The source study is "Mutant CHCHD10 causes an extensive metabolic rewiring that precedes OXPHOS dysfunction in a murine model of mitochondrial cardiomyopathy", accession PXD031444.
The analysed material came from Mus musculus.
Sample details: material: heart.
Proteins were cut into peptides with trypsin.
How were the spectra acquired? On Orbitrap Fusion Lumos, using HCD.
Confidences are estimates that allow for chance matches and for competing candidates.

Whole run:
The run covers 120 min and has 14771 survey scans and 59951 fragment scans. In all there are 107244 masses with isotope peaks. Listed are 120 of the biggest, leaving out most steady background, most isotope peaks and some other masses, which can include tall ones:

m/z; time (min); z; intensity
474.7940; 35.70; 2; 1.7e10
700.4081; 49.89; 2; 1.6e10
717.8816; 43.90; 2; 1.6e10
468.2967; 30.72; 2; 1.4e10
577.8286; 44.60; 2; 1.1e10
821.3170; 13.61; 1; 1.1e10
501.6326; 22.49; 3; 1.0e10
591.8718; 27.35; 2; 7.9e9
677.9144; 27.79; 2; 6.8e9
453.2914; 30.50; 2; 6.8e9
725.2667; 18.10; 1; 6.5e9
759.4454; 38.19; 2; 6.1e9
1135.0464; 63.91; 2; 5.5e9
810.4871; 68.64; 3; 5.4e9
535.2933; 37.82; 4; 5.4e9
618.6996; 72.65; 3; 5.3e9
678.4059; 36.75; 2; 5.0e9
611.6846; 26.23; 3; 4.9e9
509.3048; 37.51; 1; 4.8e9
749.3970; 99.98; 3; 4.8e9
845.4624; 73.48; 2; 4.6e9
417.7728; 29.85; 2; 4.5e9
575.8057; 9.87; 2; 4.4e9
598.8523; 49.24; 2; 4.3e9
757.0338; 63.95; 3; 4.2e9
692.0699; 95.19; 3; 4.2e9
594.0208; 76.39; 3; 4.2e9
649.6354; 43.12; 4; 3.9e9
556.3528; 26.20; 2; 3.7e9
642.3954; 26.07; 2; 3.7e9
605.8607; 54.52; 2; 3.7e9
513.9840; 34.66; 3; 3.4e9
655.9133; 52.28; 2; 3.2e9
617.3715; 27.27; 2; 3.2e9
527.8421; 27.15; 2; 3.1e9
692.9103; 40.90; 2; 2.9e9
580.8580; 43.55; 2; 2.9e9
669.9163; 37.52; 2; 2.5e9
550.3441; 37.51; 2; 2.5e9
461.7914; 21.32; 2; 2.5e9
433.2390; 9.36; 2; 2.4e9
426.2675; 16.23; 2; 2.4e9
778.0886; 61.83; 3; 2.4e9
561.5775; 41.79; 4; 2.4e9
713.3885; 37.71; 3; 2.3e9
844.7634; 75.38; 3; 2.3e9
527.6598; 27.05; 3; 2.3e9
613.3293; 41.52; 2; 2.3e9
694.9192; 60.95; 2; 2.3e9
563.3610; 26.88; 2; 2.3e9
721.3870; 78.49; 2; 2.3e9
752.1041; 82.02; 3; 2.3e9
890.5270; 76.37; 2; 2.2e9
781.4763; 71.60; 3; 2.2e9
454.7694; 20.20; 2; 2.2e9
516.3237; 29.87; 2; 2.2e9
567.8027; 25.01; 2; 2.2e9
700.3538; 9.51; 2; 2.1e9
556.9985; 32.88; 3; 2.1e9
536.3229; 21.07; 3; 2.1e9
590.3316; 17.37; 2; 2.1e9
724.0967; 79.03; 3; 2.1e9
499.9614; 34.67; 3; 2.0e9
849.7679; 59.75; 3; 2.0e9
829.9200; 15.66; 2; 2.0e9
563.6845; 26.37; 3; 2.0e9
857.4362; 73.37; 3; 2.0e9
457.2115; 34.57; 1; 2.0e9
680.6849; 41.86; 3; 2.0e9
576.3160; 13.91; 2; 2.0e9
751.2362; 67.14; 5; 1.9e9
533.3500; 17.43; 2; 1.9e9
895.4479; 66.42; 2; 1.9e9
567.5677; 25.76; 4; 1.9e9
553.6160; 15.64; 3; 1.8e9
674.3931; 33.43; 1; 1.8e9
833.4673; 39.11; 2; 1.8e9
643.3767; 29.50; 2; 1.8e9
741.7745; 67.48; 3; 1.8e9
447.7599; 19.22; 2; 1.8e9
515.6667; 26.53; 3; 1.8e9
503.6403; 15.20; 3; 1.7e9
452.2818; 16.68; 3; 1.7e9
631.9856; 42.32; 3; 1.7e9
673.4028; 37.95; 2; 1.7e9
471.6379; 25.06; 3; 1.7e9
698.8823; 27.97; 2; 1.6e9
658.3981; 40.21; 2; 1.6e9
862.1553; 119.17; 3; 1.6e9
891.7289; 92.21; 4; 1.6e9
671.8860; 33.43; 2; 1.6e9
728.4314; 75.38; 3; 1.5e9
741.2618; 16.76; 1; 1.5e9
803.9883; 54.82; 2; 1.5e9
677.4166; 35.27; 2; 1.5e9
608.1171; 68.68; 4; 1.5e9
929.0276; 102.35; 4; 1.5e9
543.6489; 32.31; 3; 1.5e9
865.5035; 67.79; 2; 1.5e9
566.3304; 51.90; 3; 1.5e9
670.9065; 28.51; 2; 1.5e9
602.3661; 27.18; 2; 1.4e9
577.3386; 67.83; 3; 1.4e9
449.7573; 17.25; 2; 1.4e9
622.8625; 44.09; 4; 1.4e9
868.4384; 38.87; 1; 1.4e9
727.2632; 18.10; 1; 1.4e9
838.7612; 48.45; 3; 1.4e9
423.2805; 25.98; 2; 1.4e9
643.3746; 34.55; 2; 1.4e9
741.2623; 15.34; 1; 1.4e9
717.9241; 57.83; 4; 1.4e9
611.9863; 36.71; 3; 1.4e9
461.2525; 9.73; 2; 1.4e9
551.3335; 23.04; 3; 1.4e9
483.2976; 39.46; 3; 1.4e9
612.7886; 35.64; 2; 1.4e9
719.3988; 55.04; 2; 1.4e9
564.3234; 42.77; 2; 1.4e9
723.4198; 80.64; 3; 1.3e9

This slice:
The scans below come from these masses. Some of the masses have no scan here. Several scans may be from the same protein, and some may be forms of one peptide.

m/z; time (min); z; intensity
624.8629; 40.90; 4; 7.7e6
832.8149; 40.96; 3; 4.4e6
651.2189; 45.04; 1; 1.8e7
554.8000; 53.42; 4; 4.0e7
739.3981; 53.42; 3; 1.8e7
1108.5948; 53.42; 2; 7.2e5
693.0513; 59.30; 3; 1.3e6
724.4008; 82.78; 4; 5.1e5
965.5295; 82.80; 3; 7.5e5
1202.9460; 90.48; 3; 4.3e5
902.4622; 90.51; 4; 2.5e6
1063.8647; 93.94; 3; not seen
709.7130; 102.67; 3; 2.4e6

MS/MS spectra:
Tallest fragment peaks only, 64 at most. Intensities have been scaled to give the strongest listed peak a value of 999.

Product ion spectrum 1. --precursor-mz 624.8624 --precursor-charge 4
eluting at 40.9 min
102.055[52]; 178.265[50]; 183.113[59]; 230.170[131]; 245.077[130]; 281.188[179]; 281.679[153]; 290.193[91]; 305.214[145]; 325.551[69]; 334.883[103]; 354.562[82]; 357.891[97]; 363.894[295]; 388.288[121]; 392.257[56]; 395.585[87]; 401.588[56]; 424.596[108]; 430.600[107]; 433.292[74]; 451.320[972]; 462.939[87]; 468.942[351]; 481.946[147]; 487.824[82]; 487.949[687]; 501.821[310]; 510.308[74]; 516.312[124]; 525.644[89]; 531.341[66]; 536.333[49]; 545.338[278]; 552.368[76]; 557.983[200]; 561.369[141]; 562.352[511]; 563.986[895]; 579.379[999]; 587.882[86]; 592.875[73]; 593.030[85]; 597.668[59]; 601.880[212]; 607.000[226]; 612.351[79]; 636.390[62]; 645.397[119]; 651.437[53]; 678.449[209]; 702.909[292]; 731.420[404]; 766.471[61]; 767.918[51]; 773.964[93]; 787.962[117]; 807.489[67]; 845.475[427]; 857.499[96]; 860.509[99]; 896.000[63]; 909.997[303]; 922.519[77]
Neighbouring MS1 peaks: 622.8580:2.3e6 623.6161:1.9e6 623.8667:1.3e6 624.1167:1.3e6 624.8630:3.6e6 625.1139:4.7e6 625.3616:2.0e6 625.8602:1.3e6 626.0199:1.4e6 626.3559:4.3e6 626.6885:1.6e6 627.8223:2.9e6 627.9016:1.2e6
Explained peaks: [(451.320, "y1 +K(tmtpro)"), (579.379, "y2 +Q"), (290.193, "y2^2"), (678.449, "y3 +V"), (807.489, "y4 +E"), (922.519, "y5 +D"), (433.292, "b3^2 +(tmtpro)-AK(tmtpro)G"), (501.821, "b4^2 +H"), (334.883, "b4^3"), (545.338, "b5^2 +S"), (363.894, "b5^3"), (601.880, "b6^2 +L"), (401.588, "b6^3"), (645.397, "b7^2 +S"), (430.600, "b7^3"), (702.909, "b8^2 +D"), (468.942, "b8^3"), (731.420, "b9^2 +G"), (487.949, "b9^3"), (787.962, "b10^2 +L"), (525.644, "b10^3"), (845.475, "b11^2 +D"), (563.986, "b11^3"), (909.997, "b12^2 +E"), (607.000, "b12^3"), (561.369, "y2-H2O"), (562.352, "y2-NH3"), (281.679, "y2-NH3^2"), (536.333, "b5-H2O^2"), (592.875, "b6-H2O^2"), (636.390, "b7-H2O^2"), (245.077, "int DE"), (102.055, "imm. E"), (305.214, "intact tag")]
Leading candidate: (tmtpro)-AK(tmtpro)GHSLSDGLDEVQK(tmtpro)
Confidence: 0.99
Protein: Metaxin-2 (Mtx2, O88441)

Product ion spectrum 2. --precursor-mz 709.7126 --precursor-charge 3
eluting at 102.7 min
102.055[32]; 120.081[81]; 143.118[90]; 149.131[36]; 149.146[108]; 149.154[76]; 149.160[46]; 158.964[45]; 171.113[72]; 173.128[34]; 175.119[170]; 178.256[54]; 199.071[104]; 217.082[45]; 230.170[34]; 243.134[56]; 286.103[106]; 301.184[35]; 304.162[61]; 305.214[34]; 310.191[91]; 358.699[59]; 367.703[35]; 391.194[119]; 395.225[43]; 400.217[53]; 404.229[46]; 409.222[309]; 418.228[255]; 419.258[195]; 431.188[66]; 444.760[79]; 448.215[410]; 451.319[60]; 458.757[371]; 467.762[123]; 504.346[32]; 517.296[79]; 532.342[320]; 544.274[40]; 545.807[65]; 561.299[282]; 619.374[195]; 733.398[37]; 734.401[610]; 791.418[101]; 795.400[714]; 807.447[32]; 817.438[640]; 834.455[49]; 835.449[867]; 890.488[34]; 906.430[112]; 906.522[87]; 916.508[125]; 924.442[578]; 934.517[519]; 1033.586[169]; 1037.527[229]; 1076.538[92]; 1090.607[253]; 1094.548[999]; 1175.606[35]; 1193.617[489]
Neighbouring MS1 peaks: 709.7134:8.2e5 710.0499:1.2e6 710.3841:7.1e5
Explained peaks: [(175.119, "y1 +R"), (304.162, "y2 +E"), (391.194, "y3 +S"), (448.215, "y4 +G"), (561.299, "y5 +I"), (795.400, "y7 +SF"), (924.442, "y8 +E"), (1037.527, "y9 +L"), (1094.548, "y10 +G"), (1193.617, "y11 +V"), (419.258, "b1 +(tmtpro)-N"), (532.342, "b2 +L"), (619.374, "b3 +S"), (734.401, "b4 +D"), (835.449, "b5 +T"), (934.517, "b6 +V"), (1033.586, "b7 +V"), (1090.607, "b8 +G"), (431.188, "y4-NH3"), (544.274, "y5-NH3"), (906.430, "y8-H2O"), (1076.538, "y10-H2O"), (1175.606, "y11-H2O"), (817.438, "b5-H2O"), (916.508, "b6-H2O"), (504.346, "a2"), (906.522, "a6"), (143.118, "int GL-CO"), (171.113, "int GL"), (199.071, "int DT-H2O"), (217.082, "int DT"), (243.134, "int LE"), (102.055, "imm. E"), (120.081, "imm. F"), (305.214, "intact tag")]
Leading candidate: (tmtpro)-NLSDTVVGLESFIGSER
Confidence: 0.99
Protein: Elongator complex protein 4 (Elp4, Q9ER73)

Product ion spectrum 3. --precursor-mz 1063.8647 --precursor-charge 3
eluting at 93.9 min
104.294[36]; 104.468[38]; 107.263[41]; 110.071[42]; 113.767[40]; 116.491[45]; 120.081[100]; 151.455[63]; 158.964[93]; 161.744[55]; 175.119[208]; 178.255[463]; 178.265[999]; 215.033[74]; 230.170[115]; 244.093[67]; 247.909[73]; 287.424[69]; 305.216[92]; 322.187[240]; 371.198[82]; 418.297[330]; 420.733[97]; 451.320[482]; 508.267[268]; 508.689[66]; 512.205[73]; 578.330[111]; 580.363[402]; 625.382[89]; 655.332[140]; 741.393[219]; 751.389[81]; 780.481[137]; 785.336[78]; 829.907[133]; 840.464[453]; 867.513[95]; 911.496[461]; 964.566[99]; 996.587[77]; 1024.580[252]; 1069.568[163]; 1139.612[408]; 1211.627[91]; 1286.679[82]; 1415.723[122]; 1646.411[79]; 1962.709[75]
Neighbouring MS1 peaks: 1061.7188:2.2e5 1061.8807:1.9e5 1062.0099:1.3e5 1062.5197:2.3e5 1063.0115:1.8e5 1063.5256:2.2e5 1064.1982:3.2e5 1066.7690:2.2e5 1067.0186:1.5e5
Explained peaks: nothing assigned
Leading candidate: unidentified

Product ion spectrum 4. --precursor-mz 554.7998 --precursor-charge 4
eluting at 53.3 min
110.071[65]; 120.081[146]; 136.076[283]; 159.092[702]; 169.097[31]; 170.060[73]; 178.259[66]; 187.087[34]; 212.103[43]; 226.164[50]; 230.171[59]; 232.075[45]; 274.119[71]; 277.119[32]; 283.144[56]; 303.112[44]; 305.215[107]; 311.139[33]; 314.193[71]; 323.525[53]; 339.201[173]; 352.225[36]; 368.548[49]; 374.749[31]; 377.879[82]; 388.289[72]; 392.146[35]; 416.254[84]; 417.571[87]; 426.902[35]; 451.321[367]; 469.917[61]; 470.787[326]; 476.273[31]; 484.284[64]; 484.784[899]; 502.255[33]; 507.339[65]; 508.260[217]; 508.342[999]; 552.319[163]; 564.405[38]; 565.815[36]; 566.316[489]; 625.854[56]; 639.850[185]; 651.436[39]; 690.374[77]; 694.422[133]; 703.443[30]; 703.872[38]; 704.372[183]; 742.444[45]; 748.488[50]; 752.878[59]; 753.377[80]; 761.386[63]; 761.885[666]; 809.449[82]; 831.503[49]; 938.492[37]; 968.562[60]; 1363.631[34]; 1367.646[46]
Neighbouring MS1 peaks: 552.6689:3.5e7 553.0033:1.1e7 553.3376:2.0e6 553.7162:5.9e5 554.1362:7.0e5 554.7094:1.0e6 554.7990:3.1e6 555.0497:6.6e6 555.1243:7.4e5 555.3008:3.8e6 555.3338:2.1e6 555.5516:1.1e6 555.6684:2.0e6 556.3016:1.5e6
Explained peaks: [(451.321, "y1 +K(tmtpro)"), (226.164, "y1^2"), (508.342, "y2 +G"), (694.422, "y3 +W"), (809.449, "y4 +D"), (938.492, "y5 +E"), (703.443, "b3 +(tmtpro)-RIE"), (352.225, "b3^2"), (831.503, "b4 +Q"), (416.254, "b4^2"), (968.562, "b5 +H"), (484.784, "b5^2"), (323.525, "b5^3"), (566.316, "b6^2 +Y"), (377.879, "b6^3"), (639.850, "b7^2 +F"), (426.902, "b7^3"), (704.372, "b8^2 +E"), (469.917, "b8^3"), (761.885, "b9^2 +D"), (508.260, "b9^3"), (339.201, "y3-NH3^2"), (476.273, "b5-NH3^2"), (752.878, "b9-H2O^2"), (753.377, "b9-NH3^2"), (277.119, "int FE"), (283.144, "int YF-CO"), (311.139, "int YF"), (392.146, "int FED"), (110.071, "imm. H"), (120.081, "imm. F"), (136.076, "imm. Y"), (159.092, "imm. W"), (305.215, "intact tag")]
Leading candidate: (tmtpro)-RIEQHYFEDWGK(tmtpro)
Confidence: 0.99
Protein: Metaxin-2 (Mtx2, O88441)

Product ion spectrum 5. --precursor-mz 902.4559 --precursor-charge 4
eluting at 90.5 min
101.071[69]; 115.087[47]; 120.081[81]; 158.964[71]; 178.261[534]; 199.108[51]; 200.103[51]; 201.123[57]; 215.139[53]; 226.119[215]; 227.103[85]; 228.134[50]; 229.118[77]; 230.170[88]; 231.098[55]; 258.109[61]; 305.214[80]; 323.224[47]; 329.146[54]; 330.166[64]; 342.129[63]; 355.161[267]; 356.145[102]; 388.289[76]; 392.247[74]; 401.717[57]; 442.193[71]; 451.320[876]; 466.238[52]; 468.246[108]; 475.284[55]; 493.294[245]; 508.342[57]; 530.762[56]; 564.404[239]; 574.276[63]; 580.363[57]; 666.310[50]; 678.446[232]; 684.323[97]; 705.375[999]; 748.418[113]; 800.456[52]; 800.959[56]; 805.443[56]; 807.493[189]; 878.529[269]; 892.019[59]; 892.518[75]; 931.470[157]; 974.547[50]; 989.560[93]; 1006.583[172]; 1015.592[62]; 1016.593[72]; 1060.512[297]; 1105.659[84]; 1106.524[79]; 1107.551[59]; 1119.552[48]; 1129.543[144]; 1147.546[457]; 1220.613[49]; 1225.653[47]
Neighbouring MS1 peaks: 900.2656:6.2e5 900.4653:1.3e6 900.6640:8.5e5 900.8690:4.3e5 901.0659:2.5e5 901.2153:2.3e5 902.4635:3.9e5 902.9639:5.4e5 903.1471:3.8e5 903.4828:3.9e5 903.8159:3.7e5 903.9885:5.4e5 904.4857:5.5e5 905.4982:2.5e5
Explained peaks: [(451.320, "y1 +K(tmtpro)"), (564.404, "y2 +I"), (678.446, "y3 +N"), (807.493, "y4 +E"), (878.529, "y5 +A"), (1006.583, "y6 +Q"), (1105.659, "y7 +V"), (392.247, "b1 +(tmtpro)-S"), (493.294, "b2 +T"), (705.375, "b4 +PD"), (931.470, "b6 +PE"), (1060.512, "b7 +E"), (1147.546, "b8 +S"), (989.560, "y6-NH3"), (475.284, "b2-H2O"), (1129.543, "b8-H2O"), (1119.552, "a8"), (199.108, "int TP"), (200.103, "int AQ"), (201.123, "int DL-CO"), (215.139, "int LT"), (226.119, "int PQ"), (227.103, "int PE"), (228.134, "int VQ"), (229.118, "int DL"), (231.098, "int ET"), (258.109, "int QE"), (329.146, "int AQE"), (330.166, "int LTD"), (342.129, "int DPE"), (355.161, "int PQE"), (356.145, "int PEE"), (442.193, "int ESPQ"), (468.246, "int PQEL"), (684.323, "int PQELTD"), (101.071, "imm. Q"), (305.214, "intact tag")]
Leading candidate: (tmtpro)-STPDPEESPQELTDLAQETEVQAENIK(tmtpro)
Confidence: 0.90
Protein: Utrophin (Utrn, E9Q6R7)

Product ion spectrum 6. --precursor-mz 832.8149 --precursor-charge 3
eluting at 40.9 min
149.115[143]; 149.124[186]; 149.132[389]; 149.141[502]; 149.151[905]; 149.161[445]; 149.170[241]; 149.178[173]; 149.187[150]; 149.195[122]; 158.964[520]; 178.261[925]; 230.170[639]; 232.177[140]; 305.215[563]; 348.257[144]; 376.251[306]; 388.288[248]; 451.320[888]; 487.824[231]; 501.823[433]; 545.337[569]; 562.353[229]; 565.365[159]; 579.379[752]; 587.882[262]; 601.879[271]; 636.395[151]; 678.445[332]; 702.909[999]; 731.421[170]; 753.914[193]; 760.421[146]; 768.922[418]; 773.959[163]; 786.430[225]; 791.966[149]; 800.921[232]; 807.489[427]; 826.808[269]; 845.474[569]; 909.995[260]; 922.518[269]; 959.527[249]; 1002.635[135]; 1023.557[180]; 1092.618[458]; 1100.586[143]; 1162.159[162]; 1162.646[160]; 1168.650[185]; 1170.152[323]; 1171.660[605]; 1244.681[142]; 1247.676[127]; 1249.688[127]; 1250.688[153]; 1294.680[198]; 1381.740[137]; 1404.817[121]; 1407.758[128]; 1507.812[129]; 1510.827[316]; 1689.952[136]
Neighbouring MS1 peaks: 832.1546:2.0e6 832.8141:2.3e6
Same neutral mass as scan 1, in a different charge state and at about the same time. The peaks in common include that scan's b9^2, b11^2, b12^2, y1, y2, y3, y4 and y5.
Explained peaks: [(451.320, "y1 +K(tmtpro)"), (579.379, "y2 +Q"), (678.445, "y3 +V"), (807.489, "y4 +E"), (922.518, "y5 +D"), (1092.618, "y7 +GL"), (1294.680, "y9 +SD"), (1407.758, "y10 +L"), (376.251, "b1 +(tmtpro)-A"), (1002.635, "b4 +K(tmtpro)GH"), (501.823, "b4^2"), (545.337, "b5^2 +S"), (601.879, "b6^2 +L"), (1404.817, "b8 +SD"), (702.909, "b8^2"), (731.421, "b9^2 +G"), (1689.952, "b11 +LD"), (845.474, "b11^2"), (909.995, "b12^2 +E"), (959.527, "b13^2 +V"), (1023.557, "b14^2 +Q"), (562.353, "y2-NH3"), (636.395, "b7-H2O^2"), (348.257, "a1"), (826.808, "parent-H2O^3"), (305.215, "intact tag")]
Leading candidate: (tmtpro)-AK(tmtpro)GHSLSDGLDEVQK(tmtpro)
Confidence: 0.99
Protein: Metaxin-2 (Mtx2, O88441)

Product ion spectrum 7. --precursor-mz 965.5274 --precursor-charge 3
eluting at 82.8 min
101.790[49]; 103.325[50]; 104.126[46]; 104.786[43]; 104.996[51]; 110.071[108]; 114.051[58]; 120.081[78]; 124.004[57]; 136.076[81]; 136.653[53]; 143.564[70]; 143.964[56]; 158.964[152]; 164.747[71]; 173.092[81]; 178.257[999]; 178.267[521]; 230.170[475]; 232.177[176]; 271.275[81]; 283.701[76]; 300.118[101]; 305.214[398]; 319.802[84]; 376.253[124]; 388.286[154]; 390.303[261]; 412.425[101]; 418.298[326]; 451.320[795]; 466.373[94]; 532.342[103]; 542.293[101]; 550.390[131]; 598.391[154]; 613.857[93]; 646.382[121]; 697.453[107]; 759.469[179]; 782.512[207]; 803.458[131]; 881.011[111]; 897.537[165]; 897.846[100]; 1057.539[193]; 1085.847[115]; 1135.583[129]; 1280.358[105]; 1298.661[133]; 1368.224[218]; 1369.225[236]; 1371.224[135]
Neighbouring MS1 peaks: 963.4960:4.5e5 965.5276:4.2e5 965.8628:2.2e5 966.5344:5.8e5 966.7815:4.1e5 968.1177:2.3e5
Explained peaks: [(451.320, "y1 +K(tmtpro)"), (598.391, "y2 +F"), (782.512, "y4 +LA"), (897.537, "y5 +D"), (418.298, "b1 +(tmtpro)-L"), (532.342, "b2 +N"), (646.382, "b3 +N"), (759.469, "b4 +L"), (1135.583, "b7 +TC(cam)D"), (390.303, "a1"), (120.081, "imm. F"), (305.214, "intact tag")]
Leading candidate: (tmtpro)-LNNLTC(cam)DESDVK(tmtpro)DLAFK(tmtpro)
Confidence: 0.99
Protein: Elongator complex protein 4 (Elp4, Q9ER73)

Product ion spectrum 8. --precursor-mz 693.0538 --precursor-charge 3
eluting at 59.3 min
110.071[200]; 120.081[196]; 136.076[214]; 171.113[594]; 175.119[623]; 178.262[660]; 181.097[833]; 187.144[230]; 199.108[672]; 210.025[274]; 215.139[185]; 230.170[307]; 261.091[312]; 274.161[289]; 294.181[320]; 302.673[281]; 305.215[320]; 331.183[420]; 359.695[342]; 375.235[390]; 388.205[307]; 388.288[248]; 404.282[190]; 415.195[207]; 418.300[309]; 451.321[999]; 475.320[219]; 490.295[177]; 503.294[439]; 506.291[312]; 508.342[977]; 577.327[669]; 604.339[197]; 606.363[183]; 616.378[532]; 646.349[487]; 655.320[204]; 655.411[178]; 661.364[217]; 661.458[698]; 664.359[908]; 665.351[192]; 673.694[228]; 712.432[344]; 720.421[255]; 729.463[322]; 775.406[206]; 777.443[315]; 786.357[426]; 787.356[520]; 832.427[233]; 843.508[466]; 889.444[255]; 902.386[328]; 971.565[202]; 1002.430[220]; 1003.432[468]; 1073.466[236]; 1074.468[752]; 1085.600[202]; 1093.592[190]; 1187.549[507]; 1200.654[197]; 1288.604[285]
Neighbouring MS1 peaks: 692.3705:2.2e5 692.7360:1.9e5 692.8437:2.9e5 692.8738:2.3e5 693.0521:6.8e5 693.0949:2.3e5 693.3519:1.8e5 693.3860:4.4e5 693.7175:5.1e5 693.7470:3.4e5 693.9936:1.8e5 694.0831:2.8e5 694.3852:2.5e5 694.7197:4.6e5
Explained peaks: [(175.119, "y1 +R"), (375.235, "y3 +SL"), (503.294, "y4 +Q"), (616.378, "y5 +I"), (729.463, "y6 +L"), (843.508, "y7 +N"), (971.565, "y8 +Q"), (1085.600, "y9 +N"), (506.291, "b2 +(tmtpro)-SN"), (577.327, "b3 +A"), (664.359, "b4 +S"), (777.443, "b5 +L"), (712.432, "y6-NH3"), (646.349, "b4-H2O"), (305.215, "intact tag")]
Leading candidate: (tmtpro)-SNASLTNNQNLIQSLR
Confidence: 0.90
Protein: Nucleoprotein TPR (Tpr, F6ZDS4)

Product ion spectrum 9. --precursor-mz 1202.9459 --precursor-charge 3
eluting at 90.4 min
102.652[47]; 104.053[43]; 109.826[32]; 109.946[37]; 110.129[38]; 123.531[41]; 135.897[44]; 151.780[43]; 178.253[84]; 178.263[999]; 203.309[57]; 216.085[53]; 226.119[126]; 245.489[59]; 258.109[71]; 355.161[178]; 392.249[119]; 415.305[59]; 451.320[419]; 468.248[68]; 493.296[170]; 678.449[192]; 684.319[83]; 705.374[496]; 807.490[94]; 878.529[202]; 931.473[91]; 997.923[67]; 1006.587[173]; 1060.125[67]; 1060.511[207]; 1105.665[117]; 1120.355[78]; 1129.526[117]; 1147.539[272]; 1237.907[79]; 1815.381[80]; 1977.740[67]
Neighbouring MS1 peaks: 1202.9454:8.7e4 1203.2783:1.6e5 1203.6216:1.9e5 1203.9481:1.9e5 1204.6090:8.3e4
Same neutral mass as scan 5, at another charge and at about the same time. Shared peaks include that scan's b7, b8, y1, y3, y4, y5, y6 and y7.
Explained peaks: [(451.320, "y1 +K(tmtpro)"), (678.449, "y3 +NI"), (807.490, "y4 +E"), (878.529, "y5 +A"), (1006.587, "y6 +Q"), (1105.665, "y7 +V"), (392.249, "b1 +(tmtpro)-S"), (493.296, "b2 +T"), (705.374, "b4 +PD"), (931.473, "b6 +PE"), (1060.511, "b7 +E"), (1147.539, "b8 +S"), (1129.526, "b8-H2O"), (226.119, "int PQ"), (258.109, "int QE"), (355.161, "int PQE"), (468.248, "int PQEL"), (684.319, "int PQELTD")]
Leading candidate: (tmtpro)-STPDPEESPQELTDLAQETEVQAENIK(tmtpro)
Confidence: 0.90
Protein: Utrophin (Utrn, E9Q6R7)

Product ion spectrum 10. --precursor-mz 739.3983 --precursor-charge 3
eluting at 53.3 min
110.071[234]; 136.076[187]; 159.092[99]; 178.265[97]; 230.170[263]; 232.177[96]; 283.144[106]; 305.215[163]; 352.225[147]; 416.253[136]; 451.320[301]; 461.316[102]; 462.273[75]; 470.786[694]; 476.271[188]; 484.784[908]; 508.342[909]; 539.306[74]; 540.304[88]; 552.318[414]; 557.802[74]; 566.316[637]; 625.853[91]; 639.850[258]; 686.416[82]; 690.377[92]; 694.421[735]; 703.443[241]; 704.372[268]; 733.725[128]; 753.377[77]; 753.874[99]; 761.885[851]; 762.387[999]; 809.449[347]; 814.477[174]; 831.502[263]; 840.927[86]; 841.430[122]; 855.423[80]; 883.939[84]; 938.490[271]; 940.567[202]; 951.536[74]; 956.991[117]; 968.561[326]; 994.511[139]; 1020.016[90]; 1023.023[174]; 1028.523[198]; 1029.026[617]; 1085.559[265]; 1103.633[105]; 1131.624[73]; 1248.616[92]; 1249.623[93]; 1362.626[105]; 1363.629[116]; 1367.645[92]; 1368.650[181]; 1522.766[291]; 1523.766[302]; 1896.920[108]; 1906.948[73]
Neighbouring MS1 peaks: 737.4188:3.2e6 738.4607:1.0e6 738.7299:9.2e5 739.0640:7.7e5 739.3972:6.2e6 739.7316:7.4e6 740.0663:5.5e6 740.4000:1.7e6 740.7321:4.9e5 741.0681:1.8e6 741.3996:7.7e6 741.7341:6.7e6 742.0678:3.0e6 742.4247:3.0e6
Same neutral mass as scan 4, in a different charge state and at about the same time. The peaks in common include scan 4's b7^2, b8^2, b9^2, y1, y2, y3, y4 and y5.
Explained peaks: [(451.320, "y1 +K(tmtpro)"), (508.342, "y2 +G"), (694.421, "y3 +W"), (809.449, "y4 +D"), (938.490, "y5 +E"), (1085.559, "y6 +F"), (1248.616, "y7 +Y"), (461.316, "b1 +(tmtpro)-R"), (703.443, "b3 +IE"), (352.225, "b3^2"), (831.502, "b4 +Q"), (416.253, "b4^2"), (968.561, "b5 +H"), (484.784, "b5^2"), (1131.624, "b6 +Y"), (566.316, "b6^2"), (639.850, "b7^2 +F"), (704.372, "b8^2 +E"), (1522.766, "b9 +D"), (761.885, "b9^2"), (1368.650, "y8-NH3"), (686.416, "b3-NH3"), (814.477, "b4-NH3"), (951.536, "b5-NH3"), (476.271, "b5-NH3^2"), (557.802, "b6-NH3^2"), (753.377, "b9-NH3^2"), (940.567, "a5"), (1103.633, "a6"), (733.725, "parent-NH3^3"), (110.071, "imm. H"), (136.076, "imm. Y"), (159.092, "imm. W"), (305.215, "intact tag"), (753.874, "b9-NH3^2 iso1"), (762.387, "b9^2 iso1"), (1249.623, "y7 iso1"), (1523.766, "b9 iso1")]
Leading candidate: (tmtpro)-RIEQHYFEDWGK(tmtpro)
Confidence: 0.99
Protein: Metaxin-2 (Mtx2, O88441)

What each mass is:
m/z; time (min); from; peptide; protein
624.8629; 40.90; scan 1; (tmtpro)-AK(tmtpro)GHSLSDGLDEVQK(tmtpro); Mtx2
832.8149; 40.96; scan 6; (tmtpro)-AK(tmtpro)GHSLSDGLDEVQK(tmtpro); Mtx2
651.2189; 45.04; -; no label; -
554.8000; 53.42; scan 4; (tmtpro)-RIEQHYFEDWGK(tmtpro); Mtx2
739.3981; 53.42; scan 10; (tmtpro)-RIEQHYFEDWGK(tmtpro); Mtx2
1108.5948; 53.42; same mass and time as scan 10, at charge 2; (tmtpro)-RIEQHYFEDWGK(tmtpro); Mtx2
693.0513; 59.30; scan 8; (tmtpro)-SNASLTNNQNLIQSLR; Tpr
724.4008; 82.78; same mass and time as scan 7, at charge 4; (tmtpro)-LNNLTC(cam)DESDVK(tmtpro)DLAFK(tmtpro); Elp4
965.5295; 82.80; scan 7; (tmtpro)-LNNLTC(cam)DESDVK(tmtpro)DLAFK(tmtpro); Elp4
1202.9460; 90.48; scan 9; (tmtpro)-STPDPEESPQELTDLAQETEVQAENIK(tmtpro); Utrn
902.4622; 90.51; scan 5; (tmtpro)-STPDPEESPQELTDLAQETEVQAENIK(tmtpro); Utrn
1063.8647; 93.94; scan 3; no label; -
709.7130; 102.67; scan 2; (tmtpro)-NLSDTVVGLESFIGSER; Elp4

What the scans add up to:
- Scans 1, 4, 6 and 10: 2 peptides of Metaxin-2 (Mtx2, O88441). These scans cover residues 94-108 and 248-259 of its 263 residues.
- Scans 2 and 7: 2 peptides of Elongator complex protein 4 (Elp4, Q9ER73). These scans cover residues 317-333 and 354-370 of its 422 residues.